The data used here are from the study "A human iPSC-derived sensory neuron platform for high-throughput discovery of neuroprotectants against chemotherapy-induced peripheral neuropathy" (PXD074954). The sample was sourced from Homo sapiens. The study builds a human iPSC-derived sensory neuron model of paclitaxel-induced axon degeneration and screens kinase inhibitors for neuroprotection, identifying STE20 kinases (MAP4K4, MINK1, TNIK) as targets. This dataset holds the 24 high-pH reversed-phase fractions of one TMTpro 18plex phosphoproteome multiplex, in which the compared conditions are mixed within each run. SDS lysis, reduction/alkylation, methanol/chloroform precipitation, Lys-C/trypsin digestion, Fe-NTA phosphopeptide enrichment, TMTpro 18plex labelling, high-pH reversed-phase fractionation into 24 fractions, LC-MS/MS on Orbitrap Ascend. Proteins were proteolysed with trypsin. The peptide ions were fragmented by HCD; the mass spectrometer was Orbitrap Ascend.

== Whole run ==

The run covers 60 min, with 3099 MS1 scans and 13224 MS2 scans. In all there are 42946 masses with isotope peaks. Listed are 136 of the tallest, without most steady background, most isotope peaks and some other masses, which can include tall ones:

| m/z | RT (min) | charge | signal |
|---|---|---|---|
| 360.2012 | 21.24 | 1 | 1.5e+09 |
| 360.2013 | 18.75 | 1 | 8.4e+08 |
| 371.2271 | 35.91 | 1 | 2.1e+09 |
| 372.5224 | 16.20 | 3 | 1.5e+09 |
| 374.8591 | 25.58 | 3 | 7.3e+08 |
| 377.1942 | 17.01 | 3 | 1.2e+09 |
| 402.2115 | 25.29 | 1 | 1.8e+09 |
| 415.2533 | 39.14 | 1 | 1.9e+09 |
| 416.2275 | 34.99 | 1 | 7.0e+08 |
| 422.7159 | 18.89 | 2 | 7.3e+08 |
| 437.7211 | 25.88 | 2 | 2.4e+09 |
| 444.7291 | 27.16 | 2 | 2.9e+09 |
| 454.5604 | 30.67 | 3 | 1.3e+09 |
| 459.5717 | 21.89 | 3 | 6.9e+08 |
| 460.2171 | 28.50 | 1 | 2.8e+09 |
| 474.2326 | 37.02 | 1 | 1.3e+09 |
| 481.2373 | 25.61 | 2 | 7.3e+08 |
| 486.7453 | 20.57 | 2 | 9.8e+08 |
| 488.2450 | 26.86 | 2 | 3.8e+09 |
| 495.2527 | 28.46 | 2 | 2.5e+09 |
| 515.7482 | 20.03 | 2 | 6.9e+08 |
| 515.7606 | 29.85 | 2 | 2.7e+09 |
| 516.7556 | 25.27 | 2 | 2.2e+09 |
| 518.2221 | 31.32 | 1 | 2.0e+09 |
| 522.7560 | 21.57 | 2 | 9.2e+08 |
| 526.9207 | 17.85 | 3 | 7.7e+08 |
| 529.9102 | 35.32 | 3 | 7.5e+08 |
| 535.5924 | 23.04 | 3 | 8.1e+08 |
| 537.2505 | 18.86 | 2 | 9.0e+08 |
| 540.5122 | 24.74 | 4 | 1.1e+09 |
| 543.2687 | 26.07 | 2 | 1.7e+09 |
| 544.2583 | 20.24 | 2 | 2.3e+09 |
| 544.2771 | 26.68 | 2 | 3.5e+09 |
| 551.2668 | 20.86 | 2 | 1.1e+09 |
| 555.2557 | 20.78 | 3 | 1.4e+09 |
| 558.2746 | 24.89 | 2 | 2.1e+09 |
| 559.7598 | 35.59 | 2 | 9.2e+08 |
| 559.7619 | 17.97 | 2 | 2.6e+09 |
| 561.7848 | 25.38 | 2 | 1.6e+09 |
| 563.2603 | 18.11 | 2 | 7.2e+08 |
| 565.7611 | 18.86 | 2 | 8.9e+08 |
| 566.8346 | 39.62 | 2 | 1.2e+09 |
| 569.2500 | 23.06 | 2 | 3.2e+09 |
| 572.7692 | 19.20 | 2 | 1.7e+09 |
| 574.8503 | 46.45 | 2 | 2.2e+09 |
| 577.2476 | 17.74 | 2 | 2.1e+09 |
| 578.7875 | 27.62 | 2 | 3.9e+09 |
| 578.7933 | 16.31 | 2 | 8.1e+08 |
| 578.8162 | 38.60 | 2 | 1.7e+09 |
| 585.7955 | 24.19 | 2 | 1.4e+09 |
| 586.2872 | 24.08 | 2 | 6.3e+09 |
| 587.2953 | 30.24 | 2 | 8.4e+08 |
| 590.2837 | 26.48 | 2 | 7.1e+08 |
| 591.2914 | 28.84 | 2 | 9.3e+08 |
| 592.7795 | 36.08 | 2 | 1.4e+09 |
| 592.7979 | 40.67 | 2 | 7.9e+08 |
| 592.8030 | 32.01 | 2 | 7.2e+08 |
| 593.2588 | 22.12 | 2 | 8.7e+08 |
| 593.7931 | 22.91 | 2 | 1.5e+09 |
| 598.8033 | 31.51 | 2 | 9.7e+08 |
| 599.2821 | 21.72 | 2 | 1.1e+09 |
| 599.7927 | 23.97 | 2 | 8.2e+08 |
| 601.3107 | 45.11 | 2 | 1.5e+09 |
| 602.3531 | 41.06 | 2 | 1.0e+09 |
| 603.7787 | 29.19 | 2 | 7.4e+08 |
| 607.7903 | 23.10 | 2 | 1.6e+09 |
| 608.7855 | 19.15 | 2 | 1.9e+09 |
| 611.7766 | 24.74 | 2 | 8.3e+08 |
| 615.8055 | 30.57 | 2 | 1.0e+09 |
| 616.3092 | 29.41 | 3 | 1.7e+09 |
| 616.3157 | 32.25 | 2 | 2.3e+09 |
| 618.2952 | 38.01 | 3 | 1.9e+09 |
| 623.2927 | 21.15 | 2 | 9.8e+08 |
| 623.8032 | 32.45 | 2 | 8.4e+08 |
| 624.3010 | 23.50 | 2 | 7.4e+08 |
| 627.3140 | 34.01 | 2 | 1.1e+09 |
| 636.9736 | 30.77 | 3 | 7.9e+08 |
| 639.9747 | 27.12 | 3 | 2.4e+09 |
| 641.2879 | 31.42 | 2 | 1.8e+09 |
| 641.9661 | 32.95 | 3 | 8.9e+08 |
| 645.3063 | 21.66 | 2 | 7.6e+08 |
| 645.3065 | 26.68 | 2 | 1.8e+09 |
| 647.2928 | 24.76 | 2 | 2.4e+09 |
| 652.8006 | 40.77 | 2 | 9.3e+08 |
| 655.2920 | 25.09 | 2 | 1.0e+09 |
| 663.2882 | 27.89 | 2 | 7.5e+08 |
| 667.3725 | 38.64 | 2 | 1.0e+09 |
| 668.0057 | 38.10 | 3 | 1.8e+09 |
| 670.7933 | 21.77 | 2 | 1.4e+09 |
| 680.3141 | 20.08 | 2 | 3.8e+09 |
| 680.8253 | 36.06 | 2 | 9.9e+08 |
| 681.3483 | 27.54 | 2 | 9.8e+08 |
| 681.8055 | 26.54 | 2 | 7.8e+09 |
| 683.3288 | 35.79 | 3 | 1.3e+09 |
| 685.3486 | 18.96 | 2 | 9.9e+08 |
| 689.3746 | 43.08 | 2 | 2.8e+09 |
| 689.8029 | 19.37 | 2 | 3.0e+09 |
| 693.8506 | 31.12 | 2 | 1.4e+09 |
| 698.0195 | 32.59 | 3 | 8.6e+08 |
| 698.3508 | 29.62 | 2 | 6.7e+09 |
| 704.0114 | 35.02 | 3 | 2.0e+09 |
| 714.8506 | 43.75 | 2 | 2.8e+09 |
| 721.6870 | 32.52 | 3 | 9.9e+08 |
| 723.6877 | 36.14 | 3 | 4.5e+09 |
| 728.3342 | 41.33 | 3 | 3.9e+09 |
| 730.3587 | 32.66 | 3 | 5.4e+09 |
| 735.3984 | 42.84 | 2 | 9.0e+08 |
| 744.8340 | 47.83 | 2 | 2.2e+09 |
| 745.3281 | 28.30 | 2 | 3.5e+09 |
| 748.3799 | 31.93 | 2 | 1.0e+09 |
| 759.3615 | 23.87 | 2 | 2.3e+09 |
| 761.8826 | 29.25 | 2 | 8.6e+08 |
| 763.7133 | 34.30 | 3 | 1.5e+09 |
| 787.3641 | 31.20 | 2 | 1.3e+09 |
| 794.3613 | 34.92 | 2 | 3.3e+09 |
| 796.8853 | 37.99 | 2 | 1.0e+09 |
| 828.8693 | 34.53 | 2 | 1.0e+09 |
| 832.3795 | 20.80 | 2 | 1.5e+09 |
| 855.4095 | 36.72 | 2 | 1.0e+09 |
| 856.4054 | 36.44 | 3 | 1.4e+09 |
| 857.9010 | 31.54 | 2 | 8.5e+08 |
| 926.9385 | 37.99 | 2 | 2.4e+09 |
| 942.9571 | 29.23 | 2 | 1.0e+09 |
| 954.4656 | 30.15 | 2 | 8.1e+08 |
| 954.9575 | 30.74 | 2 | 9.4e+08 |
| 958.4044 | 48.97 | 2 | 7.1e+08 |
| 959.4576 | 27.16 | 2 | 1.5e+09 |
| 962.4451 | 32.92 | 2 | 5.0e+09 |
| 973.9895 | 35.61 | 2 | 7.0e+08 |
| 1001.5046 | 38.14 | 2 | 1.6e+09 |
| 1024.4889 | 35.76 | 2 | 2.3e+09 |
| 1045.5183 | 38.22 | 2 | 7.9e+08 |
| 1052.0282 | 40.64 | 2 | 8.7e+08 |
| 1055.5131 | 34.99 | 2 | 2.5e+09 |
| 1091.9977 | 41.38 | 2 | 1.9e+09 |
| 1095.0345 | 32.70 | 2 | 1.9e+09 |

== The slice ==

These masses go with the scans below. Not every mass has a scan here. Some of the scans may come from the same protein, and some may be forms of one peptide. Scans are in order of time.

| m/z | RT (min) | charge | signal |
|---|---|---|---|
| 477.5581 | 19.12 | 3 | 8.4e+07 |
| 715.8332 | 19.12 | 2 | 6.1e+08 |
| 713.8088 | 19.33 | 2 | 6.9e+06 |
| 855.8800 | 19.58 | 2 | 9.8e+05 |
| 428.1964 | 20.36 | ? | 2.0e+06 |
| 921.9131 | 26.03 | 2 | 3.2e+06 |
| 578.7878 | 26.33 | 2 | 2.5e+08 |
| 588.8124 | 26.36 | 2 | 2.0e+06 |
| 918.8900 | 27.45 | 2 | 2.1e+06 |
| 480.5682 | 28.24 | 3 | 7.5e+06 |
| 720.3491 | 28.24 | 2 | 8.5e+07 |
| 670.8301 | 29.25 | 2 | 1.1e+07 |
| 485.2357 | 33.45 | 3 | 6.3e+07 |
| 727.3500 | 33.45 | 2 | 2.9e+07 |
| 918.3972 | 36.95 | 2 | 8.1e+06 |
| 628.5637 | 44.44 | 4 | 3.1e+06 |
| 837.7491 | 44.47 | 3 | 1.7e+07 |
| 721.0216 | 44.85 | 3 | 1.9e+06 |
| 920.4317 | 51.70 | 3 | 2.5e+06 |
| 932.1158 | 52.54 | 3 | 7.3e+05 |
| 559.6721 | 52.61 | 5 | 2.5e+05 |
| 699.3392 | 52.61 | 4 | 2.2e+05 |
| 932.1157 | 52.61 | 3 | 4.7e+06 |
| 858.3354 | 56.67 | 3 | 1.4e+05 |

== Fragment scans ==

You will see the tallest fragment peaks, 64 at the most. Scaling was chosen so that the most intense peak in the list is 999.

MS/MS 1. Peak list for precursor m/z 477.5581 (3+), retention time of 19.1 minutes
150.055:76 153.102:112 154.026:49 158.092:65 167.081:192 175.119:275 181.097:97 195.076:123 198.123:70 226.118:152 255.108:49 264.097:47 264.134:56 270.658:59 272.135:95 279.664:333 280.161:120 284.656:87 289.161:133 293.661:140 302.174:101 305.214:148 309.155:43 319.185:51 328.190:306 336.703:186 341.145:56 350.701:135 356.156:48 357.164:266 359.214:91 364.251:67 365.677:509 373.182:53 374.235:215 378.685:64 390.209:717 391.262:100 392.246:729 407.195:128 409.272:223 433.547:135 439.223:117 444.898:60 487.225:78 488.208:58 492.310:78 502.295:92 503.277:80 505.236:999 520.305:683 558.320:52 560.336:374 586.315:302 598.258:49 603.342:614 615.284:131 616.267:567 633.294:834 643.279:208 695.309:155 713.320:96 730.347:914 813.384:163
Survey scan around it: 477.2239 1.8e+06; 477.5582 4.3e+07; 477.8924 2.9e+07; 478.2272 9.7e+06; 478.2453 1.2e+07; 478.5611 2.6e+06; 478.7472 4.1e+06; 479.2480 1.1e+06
Peak identities: y1-17 = 158.092, y1 = 175.119, PQ-28 internal = 198.123, PQ internal = 226.118, y2-17 = 272.135, y2 = 289.161, whole tag = 305.214, PQD internal = 341.145, y6-17^2 = 357.164, a1 = 364.251, y6^2 = 365.677, y3-17 = 373.182, y3 = 390.209, b1 = 392.246, y7-98^2 = 407.195, p-98^3 = 444.898, y4-18 = 487.225, y4-17 = 488.208, a2 = 492.310, b2-18 = 502.295, b2-17 = 503.277, y4 = 505.236, b2 = 520.305, b3-98 = 603.342, y5-18 = 615.284, y5-17 = 616.267, y5 = 633.294, y6-17 = 713.320, y6 = 730.347, y7-98 = 813.384
Matches:
1) [+304.2071]-SQT[+79.9663]PQDTNR (99%)

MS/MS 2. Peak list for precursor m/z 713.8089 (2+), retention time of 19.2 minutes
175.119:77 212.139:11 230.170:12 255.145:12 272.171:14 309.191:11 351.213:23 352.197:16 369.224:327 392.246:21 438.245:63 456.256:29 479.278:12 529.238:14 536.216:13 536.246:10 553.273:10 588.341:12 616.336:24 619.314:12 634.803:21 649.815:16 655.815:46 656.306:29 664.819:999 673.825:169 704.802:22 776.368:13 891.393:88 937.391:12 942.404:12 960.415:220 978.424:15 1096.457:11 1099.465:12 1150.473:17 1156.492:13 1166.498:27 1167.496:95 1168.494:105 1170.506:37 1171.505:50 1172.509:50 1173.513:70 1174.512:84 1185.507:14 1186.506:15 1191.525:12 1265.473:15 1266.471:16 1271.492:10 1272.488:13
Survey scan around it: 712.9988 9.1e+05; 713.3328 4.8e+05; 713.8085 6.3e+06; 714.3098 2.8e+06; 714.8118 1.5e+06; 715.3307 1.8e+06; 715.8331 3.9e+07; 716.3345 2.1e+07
Peak identities: y1 = 175.119, y2-17 = 255.145, y2 = 272.171, y3-18 = 351.213, y3-17 = 352.197, y3 = 369.224, b1 = 392.246, y4-98 = 438.245, b2 = 479.278, b7-98^2 = 529.238, y5-98 = 553.273, a3 = 588.341, b3 = 616.336, p-98^2 = 664.819, p-18^2 = 704.802, b4 = 776.368, b5 = 891.393, y8-98 = 937.391, b6-98 = 960.415
Matches:
1) [+304.2071]-SSHC[+57.0215]DS[+79.9663]PPR (99%)

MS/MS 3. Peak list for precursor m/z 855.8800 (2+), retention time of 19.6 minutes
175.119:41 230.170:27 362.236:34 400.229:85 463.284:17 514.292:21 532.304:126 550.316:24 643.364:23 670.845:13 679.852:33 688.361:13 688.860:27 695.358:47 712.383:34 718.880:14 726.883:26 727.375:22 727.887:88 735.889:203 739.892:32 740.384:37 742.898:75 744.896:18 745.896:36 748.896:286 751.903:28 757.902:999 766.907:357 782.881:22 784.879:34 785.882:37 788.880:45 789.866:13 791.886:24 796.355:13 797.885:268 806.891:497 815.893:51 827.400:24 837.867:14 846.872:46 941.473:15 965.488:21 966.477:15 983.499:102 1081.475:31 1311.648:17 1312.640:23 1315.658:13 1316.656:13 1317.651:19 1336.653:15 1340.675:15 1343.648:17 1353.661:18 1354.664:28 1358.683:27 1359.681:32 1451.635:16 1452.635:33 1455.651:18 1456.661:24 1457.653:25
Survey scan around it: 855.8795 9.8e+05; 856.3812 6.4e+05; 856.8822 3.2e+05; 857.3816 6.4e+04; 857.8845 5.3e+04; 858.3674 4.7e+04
Peak identities: y1 = 175.119, b1 = 362.236, y3 = 400.229, b2 = 463.284, b3-98 = 532.304, y5 = 643.364, y6-98 = 712.383, b5-18 = 796.355, p-98^2 = 806.891, p-18^2 = 846.872, y9-98 = 983.499, y9 = 1081.475
Matches:
1) [+304.2071]-GTS[+79.9663]PSSS[+79.9663]SRPQR (50%)
2) [+304.2071]-GTS[+79.9663]PS[+79.9663]SSSRPQR (25%)
3) [+304.2071]-GTS[+79.9663]PSS[+79.9663]SSRPQR (15%)
4) [+304.2071]-GTS[+79.9663]PSSSS[+79.9663]RPQR (5%)
Positional isomers that this scan does not fully resolve.

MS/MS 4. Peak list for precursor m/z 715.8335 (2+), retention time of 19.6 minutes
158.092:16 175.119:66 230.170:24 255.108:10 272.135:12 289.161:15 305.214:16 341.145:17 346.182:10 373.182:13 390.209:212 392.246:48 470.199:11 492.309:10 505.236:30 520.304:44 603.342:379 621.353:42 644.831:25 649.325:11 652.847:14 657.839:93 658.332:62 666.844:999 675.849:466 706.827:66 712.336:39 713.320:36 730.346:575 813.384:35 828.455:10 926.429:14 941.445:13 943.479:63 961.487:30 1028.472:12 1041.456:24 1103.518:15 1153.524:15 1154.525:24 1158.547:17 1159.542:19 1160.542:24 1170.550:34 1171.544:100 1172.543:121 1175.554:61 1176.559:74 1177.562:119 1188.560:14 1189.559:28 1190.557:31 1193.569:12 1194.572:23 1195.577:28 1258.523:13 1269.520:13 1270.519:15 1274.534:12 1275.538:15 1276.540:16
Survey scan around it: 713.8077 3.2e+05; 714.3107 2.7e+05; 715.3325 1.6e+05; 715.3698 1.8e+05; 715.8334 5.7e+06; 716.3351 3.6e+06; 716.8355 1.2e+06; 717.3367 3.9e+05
The same neutral mass as scan 1, in a different charge state. Shared peaks include that scan's b1, b2, y1, y2, y3, y4 and y6.
Peak identities: y1-17 = 158.092, y1 = 175.119, y2-17 = 272.135, y2 = 289.161, whole tag = 305.214, PQD internal = 341.145, y3-17 = 373.182, y3 = 390.209, b1 = 392.246, a2 = 492.309, y4 = 505.236, b2 = 520.304, b3-98 = 603.342, p-98^2 = 666.844, p-18^2 = 706.827, y6-18 = 712.336, y6-17 = 713.320, y6 = 730.346, y7-98 = 813.384, b5-98 = 828.455, b5 = 926.429, y8-98 = 941.445, b6-98 = 943.479, b6 = 1041.456
Matches:
1) [+304.2071]-SQT[+79.9663]PQDTNR (99%)

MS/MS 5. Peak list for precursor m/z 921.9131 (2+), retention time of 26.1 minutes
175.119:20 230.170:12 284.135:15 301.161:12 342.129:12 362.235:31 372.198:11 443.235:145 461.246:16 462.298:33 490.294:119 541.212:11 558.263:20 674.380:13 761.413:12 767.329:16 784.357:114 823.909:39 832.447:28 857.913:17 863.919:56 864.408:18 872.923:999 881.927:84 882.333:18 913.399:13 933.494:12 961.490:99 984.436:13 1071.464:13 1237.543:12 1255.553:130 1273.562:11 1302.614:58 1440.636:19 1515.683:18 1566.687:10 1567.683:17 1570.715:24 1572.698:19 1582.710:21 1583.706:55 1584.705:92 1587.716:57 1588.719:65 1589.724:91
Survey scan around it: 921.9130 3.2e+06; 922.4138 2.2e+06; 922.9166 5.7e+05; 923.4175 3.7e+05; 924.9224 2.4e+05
Peak identities: y1 = 175.119, y3-98 = 301.161, PED internal = 342.129, b1 = 362.235, y4-98 = 372.198, y5-98 = 443.235, a2 = 462.298, b2 = 490.294, y5 = 541.212, y6-98 = 558.263, b4 = 674.380, b5 = 761.413, y8-98 = 784.357, b6 = 832.447, p-98^2 = 872.923, y8 = 882.333, p-17^2 = 913.399, a7 = 933.494, b7 = 961.490, y10-98 = 984.436, y11-98 = 1071.464, y13-98 = 1255.553, b10 = 1302.614, b14-98 = 1570.715
Matches:
1) [+304.2071]-GQPSSAEPEDAAGS[+79.9663]R (99%)

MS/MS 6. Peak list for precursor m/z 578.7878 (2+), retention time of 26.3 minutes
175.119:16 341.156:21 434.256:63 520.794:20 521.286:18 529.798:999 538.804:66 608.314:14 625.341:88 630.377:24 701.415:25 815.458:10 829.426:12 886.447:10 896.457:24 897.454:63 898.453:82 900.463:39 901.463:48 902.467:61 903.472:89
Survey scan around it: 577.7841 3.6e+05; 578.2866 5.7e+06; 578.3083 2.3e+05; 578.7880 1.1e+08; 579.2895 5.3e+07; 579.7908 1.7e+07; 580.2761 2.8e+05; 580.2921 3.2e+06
Peak identities: y1 = 175.119, b1 = 434.256, p-98^2 = 529.798, y6-98 = 625.341, b3 = 630.377, b4 = 701.415, b5 = 815.458
Matches:
1) [+304.2071]-EPVANS[+79.9663]R (99%)

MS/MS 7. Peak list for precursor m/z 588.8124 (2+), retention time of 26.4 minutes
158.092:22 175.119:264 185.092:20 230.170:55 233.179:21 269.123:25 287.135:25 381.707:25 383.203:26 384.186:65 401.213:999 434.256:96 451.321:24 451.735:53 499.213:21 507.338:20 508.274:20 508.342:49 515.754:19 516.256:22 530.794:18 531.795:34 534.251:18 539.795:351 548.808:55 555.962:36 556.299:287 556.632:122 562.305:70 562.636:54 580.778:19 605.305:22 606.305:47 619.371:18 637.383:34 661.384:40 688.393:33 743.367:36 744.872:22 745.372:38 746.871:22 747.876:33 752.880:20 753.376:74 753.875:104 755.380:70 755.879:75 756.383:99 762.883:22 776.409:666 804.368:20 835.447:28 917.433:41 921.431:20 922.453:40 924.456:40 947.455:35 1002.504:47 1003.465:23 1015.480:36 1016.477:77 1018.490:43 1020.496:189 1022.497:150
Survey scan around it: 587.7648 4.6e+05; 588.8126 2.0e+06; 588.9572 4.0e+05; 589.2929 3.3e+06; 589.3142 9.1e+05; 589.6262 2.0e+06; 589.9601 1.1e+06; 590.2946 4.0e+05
Peak identities: y1-17 = 158.092, y1 = 175.119, y2-17 = 287.135, y3-18 = 383.203, y3-17 = 384.186, y3 = 401.213, b1 = 434.256, y4-17 = 499.213, b3 = 661.384, y6 = 743.367, b4 = 776.409, b6 = 1002.504
Matches:
1) [+304.2071]-EQVDPER (95%)

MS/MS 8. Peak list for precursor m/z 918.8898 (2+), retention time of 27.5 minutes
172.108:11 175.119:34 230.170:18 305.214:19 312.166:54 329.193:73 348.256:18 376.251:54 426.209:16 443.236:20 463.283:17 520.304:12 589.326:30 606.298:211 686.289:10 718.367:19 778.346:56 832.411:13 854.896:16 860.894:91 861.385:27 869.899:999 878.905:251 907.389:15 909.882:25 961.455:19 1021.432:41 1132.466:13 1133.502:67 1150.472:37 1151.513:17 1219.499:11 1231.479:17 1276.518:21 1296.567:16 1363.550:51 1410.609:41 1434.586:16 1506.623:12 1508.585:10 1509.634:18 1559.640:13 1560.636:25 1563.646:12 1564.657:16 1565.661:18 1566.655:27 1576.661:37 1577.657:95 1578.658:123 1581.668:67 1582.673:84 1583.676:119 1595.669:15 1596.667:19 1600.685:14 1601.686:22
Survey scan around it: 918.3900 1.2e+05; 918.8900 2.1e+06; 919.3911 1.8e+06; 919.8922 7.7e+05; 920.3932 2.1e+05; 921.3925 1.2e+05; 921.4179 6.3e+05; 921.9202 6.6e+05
Peak identities: y1 = 175.119, whole tag = 305.214, y3-17 = 312.166, y3 = 329.193, a1 = 348.256, b1 = 376.251, y4-17 = 426.209, y4 = 443.236, b2 = 463.283, b3 = 520.304, b4-98 = 589.326, y5 = 606.298, b5-98 = 718.367, y7 = 778.346, b6-98 = 832.411, p-98^2 = 869.899, y8 = 907.389, p-18^2 = 909.882, b7-98 = 961.455, y9 = 1021.432, y10-18 = 1132.466, b9-98 = 1133.502, y10 = 1150.472, y11-98 = 1219.499, b9 = 1231.479, y12-98 = 1276.518, b10-98 = 1296.567, y13-98 = 1363.550, b11-98 = 1410.609, b11 = 1508.585
Matches:
1) [+304.2071]-ASGS[+79.9663]ENEGDYNPGR (99%)

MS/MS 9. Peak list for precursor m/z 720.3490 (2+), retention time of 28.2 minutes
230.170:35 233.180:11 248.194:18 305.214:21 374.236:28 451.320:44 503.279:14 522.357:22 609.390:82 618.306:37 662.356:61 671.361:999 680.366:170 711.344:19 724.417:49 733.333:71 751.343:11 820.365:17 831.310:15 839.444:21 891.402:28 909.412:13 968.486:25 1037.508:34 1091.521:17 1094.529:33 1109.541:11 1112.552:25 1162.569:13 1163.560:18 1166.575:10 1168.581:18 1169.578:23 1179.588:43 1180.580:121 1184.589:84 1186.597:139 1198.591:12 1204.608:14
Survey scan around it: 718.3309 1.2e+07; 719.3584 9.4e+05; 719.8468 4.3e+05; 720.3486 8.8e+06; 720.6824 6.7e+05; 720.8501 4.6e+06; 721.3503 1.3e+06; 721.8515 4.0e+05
Peak identities: whole tag = 305.214, y1 = 451.320, b2-98 = 503.279, y2 = 522.357, y3 = 609.390, b3-98 = 618.306, p-98^2 = 671.361, p-18^2 = 711.344, y4 = 724.417, b4-98 = 733.333, b5-98 = 820.365, b4 = 831.310, y5 = 839.444, b6-98 = 891.402, y6 = 968.486
Matches:
1) [+304.2071]-S[+79.9663]EDDSAK[+304.2071] (99%)

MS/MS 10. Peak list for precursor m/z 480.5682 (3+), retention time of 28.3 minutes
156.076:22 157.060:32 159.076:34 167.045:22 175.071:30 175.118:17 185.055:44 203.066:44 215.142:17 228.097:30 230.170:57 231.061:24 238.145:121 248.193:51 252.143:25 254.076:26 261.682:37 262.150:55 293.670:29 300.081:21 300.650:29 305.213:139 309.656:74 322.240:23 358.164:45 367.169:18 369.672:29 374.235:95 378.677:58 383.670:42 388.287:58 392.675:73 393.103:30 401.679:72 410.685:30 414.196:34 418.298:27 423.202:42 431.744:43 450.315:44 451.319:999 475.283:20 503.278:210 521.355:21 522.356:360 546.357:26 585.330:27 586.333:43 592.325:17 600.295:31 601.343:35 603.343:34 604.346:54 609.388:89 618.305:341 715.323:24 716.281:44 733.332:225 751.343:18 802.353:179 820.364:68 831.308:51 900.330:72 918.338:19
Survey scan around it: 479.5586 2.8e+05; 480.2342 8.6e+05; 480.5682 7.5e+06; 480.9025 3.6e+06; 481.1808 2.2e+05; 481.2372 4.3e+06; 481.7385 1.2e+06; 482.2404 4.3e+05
The same neutral mass as scan 9, in a different charge state and at about the same time. Shared peaks include scan 9's b4, y1, y2 and y3.
Peak identities: SA internal = 159.076, DS-28 internal = 175.071, DS-18 internal = 185.055, DS internal = 203.066, DD internal = 231.061, y2^2 = 261.682, whole tag = 305.213, y1 = 451.319, b2-98 = 503.278, y2 = 522.356, y3 = 609.388, b3-98 = 618.305, b3 = 716.281, b4-98 = 733.332, b5-98 = 820.364, b4 = 831.308, b5-18 = 900.330, b5 = 918.338
Matches:
1) [+304.2071]-S[+79.9663]EDDSAK[+304.2071] (99%)

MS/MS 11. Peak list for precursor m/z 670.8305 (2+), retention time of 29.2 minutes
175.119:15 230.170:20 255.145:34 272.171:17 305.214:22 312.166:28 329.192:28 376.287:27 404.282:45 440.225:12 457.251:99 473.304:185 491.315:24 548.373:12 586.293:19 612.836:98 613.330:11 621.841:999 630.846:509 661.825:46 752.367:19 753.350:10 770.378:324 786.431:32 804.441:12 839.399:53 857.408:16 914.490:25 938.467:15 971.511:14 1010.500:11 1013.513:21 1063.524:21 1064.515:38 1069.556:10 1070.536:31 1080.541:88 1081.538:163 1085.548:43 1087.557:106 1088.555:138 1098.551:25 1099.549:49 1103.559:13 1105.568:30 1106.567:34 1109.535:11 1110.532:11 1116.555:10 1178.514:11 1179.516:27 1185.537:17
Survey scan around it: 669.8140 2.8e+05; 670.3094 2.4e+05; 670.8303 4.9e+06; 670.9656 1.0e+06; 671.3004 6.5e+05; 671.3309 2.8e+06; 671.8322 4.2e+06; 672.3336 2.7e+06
Peak identities: y1 = 175.119, y2-17 = 255.145, y2 = 272.171, whole tag = 305.214, y3-17 = 312.166, y3 = 329.192, a1 = 376.287, b1 = 404.282, y4-17 = 440.225, y4 = 457.251, b2-98 = 473.304, y5 = 586.293, p-98^2 = 621.841, p-18^2 = 661.825, y7-18 = 752.367, y7-17 = 753.350, y7 = 770.378, b5-98 = 786.431, y8-98 = 839.399, b6-98 = 914.490, b7-98 = 971.511
Matches:
1) [+304.2071]-VS[+79.9663]PSEQGPR (99%)

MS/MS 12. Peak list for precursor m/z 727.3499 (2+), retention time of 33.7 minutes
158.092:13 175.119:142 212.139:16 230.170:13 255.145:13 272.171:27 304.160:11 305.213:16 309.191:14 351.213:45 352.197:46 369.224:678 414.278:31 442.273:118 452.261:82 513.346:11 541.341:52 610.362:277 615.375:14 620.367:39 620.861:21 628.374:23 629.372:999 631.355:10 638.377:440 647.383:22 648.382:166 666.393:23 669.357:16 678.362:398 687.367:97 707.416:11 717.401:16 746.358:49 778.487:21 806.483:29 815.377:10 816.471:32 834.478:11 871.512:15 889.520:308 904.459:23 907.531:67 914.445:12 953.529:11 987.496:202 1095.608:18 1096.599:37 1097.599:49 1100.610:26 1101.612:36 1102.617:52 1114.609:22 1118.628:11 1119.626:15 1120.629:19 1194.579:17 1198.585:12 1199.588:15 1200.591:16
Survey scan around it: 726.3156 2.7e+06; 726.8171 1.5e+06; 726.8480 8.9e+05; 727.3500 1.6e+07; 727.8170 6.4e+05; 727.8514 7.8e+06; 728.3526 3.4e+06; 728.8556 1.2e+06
Peak identities: y1-17 = 158.092, y1 = 175.119, y2-17 = 255.145, y2 = 272.171, whole tag = 305.213, y3-18 = 351.213, y3-17 = 352.197, y3 = 369.224, a1 = 414.278, b1 = 442.273, y4-98 = 452.261, a2 = 513.346, b2 = 541.341, b3-98 = 610.362, y6-98 = 648.382, p-98^2 = 678.362, b4-98 = 707.416, y6 = 746.358, b5-98 = 806.483, y7-98 = 815.377, b5 = 904.459, y8-98 = 914.445, b6-98 = 987.496
Matches:
1) [+304.2071]-HVS[+79.9663]PVT[+79.9663]PPR (99%)

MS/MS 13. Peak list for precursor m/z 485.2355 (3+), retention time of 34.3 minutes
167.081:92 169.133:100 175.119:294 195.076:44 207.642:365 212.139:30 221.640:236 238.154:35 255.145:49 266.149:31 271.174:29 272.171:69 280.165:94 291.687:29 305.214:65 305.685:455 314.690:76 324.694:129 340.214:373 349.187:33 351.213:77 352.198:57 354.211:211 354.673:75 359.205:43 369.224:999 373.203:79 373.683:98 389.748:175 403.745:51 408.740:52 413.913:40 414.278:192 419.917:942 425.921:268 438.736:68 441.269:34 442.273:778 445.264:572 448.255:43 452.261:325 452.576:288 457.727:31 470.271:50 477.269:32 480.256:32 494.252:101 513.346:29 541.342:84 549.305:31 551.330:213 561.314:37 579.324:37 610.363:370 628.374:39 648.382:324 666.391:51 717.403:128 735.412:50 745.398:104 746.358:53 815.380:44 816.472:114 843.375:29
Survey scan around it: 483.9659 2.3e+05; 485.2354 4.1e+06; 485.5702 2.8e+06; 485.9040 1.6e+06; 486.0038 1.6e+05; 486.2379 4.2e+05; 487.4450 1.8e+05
Same neutral mass as scan 12, in a different charge state. The peaks in common include scan 12's b1, b2, y1, y2, y3 and y6.
Peak identities: y1 = 175.119, b1^2 = 221.640, y2-17 = 255.145, b2^2 = 271.174, y2 = 272.171, whole tag = 305.214, b3-98^2 = 305.685, y6-98^2 = 324.694, y3-18 = 351.213, y3-17 = 352.198, b4-98^2 = 354.211, b3^2 = 354.673, y3 = 369.224, y6^2 = 373.683, b5-98^2 = 403.745, a1 = 414.278, b1 = 442.273, y4-98 = 452.261, p-98^3 = 452.576, y8-98^2 = 457.727, b6-98^2 = 494.252, a2 = 513.346, b2 = 541.342, y5-98 = 551.330, b3-98 = 610.363, y6-98 = 648.382, y6 = 746.358, y7-98 = 815.380
Matches:
1) [+304.2071]-HVS[+79.9663]PVT[+79.9663]PPR (99%)

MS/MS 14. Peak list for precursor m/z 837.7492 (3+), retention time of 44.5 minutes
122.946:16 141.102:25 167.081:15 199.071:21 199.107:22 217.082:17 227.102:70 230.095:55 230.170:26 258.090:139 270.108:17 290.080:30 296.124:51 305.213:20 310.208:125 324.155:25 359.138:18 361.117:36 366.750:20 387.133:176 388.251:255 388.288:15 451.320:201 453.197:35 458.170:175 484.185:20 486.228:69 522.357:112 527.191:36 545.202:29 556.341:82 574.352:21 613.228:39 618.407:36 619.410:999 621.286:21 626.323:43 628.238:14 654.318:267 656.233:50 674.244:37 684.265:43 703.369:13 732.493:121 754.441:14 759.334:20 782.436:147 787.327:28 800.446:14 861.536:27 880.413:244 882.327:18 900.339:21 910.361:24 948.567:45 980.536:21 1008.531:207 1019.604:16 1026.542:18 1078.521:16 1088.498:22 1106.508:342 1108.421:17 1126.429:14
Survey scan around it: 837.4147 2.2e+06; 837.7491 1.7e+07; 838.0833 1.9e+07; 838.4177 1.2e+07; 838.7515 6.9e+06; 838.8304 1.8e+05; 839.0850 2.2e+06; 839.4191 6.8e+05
Peak identities: SE-18 internal = 199.071, PE-28 internal = 199.107, SE internal = 217.082, PE internal = 227.102, PC[+57.0215]-28 internal = 230.095, PC[+57.0215] internal = 258.090, C[+57.0215]E internal = 290.080, whole tag = 305.213, y3^2 = 310.208, PEP internal = 324.155, C[+57.0215]EA internal = 361.117, y4^2 = 366.750, EPC[+57.0215] internal = 387.133, y1 = 451.320, PEPE internal = 453.197, PC[+57.0215]EA internal = 458.170, PEPC[+57.0215] internal = 484.185, b1 = 486.228, y2 = 522.357, PC[+57.0215]EAS internal = 545.202, b3-98 = 556.341, PEPC[+57.0215]E internal = 613.228, y3 = 619.410, PAPEPE internal = 621.286, a3 = 626.323, b3 = 654.318, PC[+57.0215]EASE internal = 674.244, PEPC[+57.0215]EA internal = 684.265, y10^2 = 703.369, y4 = 732.493, b5-98 = 782.436, y5 = 861.536, b5 = 880.413, y6 = 948.567, b7-98 = 1008.531, y7 = 1019.604, b7-18 = 1088.498, b7 = 1106.508
Matches:
1) [+304.2071]-T[+79.9663]PAPEPEPC[+57.0215]EASELPAK[+304.2071] (99%)

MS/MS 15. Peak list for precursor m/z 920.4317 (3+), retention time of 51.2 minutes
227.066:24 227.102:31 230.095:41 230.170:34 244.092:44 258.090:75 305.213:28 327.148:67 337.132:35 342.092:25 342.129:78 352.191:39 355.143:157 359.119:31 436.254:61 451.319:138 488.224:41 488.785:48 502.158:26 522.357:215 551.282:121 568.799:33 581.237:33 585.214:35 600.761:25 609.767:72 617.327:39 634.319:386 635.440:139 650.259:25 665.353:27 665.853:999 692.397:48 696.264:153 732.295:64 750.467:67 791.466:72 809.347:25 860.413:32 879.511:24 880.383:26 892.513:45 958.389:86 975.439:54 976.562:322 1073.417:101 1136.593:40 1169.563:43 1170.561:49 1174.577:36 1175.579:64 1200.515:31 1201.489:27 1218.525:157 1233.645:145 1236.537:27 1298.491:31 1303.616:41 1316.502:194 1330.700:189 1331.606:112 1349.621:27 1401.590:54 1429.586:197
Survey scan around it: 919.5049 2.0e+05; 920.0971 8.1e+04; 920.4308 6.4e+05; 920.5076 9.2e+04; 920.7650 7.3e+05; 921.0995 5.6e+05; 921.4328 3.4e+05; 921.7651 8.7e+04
Peak identities: PE internal = 227.102, PC[+57.0215]-28 internal = 230.095, DQ internal = 244.092, PC[+57.0215] internal = 258.090, whole tag = 305.213, PED internal = 342.129, PPC[+57.0215] internal = 355.143, DQD internal = 359.119, b1 = 436.254, y1 = 451.319, y6^2 = 488.785, C[+57.0215]PED internal = 502.158, y2 = 522.357, b2 = 551.282, y7^2 = 568.799, PPC[+57.0215]PE internal = 581.237, PEDQD internal = 585.214, y8^2 = 617.327, b3-98 = 634.319, y3 = 635.440, y9^2 = 665.853, PPC[+57.0215]PED internal = 696.264, b3 = 732.295, y4 = 750.467, b5-98 = 860.413, y5 = 879.511, b5 = 958.389, b6-98 = 975.439, y6 = 976.562, b6 = 1073.417, y7 = 1136.593, b8-98 = 1218.525, y8 = 1233.645, b8-18 = 1298.491, b8 = 1316.502, y9 = 1330.700, b9-98 = 1331.606, a9 = 1401.590, b9 = 1429.586
Matches:
1) [+304.2071]-MDT[+79.9663]PEDQDLPPC[+57.0215]PEDIAK[+304.2071] (99%)

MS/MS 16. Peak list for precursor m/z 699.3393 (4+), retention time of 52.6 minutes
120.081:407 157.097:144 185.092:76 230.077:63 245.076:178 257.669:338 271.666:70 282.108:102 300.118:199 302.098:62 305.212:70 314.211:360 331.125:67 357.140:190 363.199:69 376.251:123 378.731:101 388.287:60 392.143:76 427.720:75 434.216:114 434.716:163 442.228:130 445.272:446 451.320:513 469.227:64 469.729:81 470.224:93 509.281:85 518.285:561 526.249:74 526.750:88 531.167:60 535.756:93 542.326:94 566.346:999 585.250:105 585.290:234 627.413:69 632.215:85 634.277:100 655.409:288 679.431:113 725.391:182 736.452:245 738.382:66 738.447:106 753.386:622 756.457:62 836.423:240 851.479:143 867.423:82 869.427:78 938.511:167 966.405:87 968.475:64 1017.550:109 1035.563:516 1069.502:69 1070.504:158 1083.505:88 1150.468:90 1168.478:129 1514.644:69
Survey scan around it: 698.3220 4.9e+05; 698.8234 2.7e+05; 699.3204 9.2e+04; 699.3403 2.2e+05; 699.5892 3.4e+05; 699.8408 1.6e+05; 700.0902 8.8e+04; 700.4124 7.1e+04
Peak identities: immonium F = 120.081, PS-28 internal = 157.097, PS internal = 185.092, ND internal = 230.077, ED internal = 245.076, PSD-18 internal = 282.108, PSD internal = 300.118, DGE internal = 302.098, whole tag = 305.212, TND internal = 331.125, PSDG internal = 357.140, b1 = 376.251, DEF internal = 392.143, b2-98 = 445.272, y1 = 451.320, PSDGL internal = 470.224, y7-18^2 = 509.281, y7^2 = 518.285, b3-98 = 542.326, y2 = 566.346, PSDGLD internal = 585.250, b4-98 = 655.409, y3 = 679.431, a4 = 725.391, y4 = 736.452, b4 = 753.386, b5-98 = 756.457, b5-18 = 836.423, y5 = 851.479, y6 = 938.511, b6 = 968.475, y7-18 = 1017.550, y7 = 1035.563, y17-17^2 = 1069.502, b7 = 1083.505
Matches:
1) [+304.2071]-AS[+79.9663]PITNDGEDEFVPSDGLDK[+304.2071] (99%)

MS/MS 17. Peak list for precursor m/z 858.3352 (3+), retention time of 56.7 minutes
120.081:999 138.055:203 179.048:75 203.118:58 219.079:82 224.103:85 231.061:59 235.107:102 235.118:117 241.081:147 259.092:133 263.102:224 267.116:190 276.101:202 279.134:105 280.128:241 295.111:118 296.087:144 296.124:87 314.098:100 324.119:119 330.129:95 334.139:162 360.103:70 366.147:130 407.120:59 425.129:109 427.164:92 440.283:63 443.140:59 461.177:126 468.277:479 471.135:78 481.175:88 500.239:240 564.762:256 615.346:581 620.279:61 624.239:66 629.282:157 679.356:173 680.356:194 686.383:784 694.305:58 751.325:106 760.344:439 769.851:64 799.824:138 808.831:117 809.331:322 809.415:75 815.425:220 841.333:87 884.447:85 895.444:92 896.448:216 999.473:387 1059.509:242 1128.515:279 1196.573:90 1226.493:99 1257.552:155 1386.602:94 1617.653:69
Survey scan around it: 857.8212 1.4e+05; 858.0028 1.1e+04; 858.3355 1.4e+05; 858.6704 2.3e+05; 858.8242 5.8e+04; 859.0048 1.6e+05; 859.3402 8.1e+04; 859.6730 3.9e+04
Peak identities: immonium F = 120.081, AM[+15.9949] internal = 219.079, DD internal = 231.061, EE-18 internal = 241.081, EE internal = 259.092, y2-17 = 263.102, M[+15.9949]F-28 internal = 267.116, y2 = 280.128, M[+15.9949]F internal = 295.111, DDV internal = 330.129, DFA internal = 334.139, EDD internal = 360.103, FAM[+15.9949] internal = 366.147, y3 = 427.164, a1 = 440.283, b1 = 468.277, y4-17 = 481.175, b2 = 615.346, b3 = 686.383, b4 = 815.425, b5-98 = 884.447, b6-98 = 999.473, b7-98 = 1128.515, b7 = 1226.493, b8-98 = 1257.552, b9-98 = 1386.602
Matches:
1) [+304.2071]-YFAES[+79.9663]DEEEDDVDFAM[+15.9949]FN (99%)

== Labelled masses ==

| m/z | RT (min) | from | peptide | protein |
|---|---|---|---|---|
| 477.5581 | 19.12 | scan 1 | [+304.2071]-SQT[+79.9663]PQDTNR | BNIP3 |
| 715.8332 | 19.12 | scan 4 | [+304.2071]-SQT[+79.9663]PQDTNR | BNIP3 |
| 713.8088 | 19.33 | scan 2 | [+304.2071]-SSHC[+57.0215]DS[+79.9663]PPR | BNIP3 |
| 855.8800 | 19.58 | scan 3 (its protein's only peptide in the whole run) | [+304.2071]-GTS[+79.9663]PSSS[+79.9663]SRPQR (site uncertain) | NUP93 (rests on one peptide) |
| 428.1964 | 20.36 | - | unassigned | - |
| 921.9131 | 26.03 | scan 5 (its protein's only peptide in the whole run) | [+304.2071]-GQPSSAEPEDAAGS[+79.9663]R | TNFAIP2 (rests on one peptide) |
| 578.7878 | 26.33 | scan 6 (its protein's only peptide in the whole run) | [+304.2071]-EPVANS[+79.9663]R | ZNF532 (rests on one peptide) |
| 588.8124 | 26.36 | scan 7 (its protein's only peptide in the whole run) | [+304.2071]-EQVDPER | SCCPDH (rests on one peptide) |
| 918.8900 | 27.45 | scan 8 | [+304.2071]-ASGS[+79.9663]ENEGDYNPGR | TOP2B |
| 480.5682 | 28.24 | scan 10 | [+304.2071]-S[+79.9663]EDDSAK[+304.2071] | TOP2B |
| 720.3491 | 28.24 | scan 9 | [+304.2071]-S[+79.9663]EDDSAK[+304.2071] | TOP2B |
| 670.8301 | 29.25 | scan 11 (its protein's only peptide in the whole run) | [+304.2071]-VS[+79.9663]PSEQGPR | PLEKHG4B (rests on one peptide) |
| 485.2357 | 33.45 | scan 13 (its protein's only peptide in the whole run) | [+304.2071]-HVS[+79.9663]PVT[+79.9663]PPR | ADAM9 (rests on one peptide) |
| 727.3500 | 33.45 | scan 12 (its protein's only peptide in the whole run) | [+304.2071]-HVS[+79.9663]PVT[+79.9663]PPR | ADAM9 (rests on one peptide) |
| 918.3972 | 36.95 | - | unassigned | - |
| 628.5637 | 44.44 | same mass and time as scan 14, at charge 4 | [+304.2071]-T[+79.9663]PAPEPEPC[+57.0215]EASELPAK[+304.2071] | CIZ1 |
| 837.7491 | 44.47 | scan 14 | [+304.2071]-T[+79.9663]PAPEPEPC[+57.0215]EASELPAK[+304.2071] | CIZ1 |
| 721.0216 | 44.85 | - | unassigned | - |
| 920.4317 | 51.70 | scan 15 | [+304.2071]-MDT[+79.9663]PEDQDLPPC[+57.0215]PEDIAK[+304.2071] | CIZ1 |
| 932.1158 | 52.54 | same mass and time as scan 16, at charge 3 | [+304.2071]-AS[+79.9663]PITNDGEDEFVPSDGLDK[+304.2071] | TOP2B |
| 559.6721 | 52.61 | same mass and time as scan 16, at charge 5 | [+304.2071]-AS[+79.9663]PITNDGEDEFVPSDGLDK[+304.2071] | TOP2B |
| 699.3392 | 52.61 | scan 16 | [+304.2071]-AS[+79.9663]PITNDGEDEFVPSDGLDK[+304.2071] | TOP2B |
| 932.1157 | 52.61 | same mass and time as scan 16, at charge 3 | [+304.2071]-AS[+79.9663]PITNDGEDEFVPSDGLDK[+304.2071] | TOP2B |
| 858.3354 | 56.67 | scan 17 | [+304.2071]-YFAES[+79.9663]DEEEDDVDFAM[+15.9949]FN | TOP2B |

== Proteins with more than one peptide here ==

- Scans 1, 2 and 4: 2 peptides of BCL2/adenovirus E1B 19 kDa protein-interacting protein 3 (BNIP3, Q12983). These scans cover residues 61-78 of its 194 residues.
- Scans 8, 9, 10, 16 and 17: 4 peptides of DNA topoisomerase 2-beta (TOP2B, Q02880). These scans cover residues 1399-1418, 1457-1463, 1549-1562 and 1609-1626 of its 1626 residues.
- Scans 14 and 15: 2 peptides of Cip1-interacting zinc finger protein (CIZ1, Q9ULV3). These scans cover residues 223-240 and 244-260 of its 898 residues.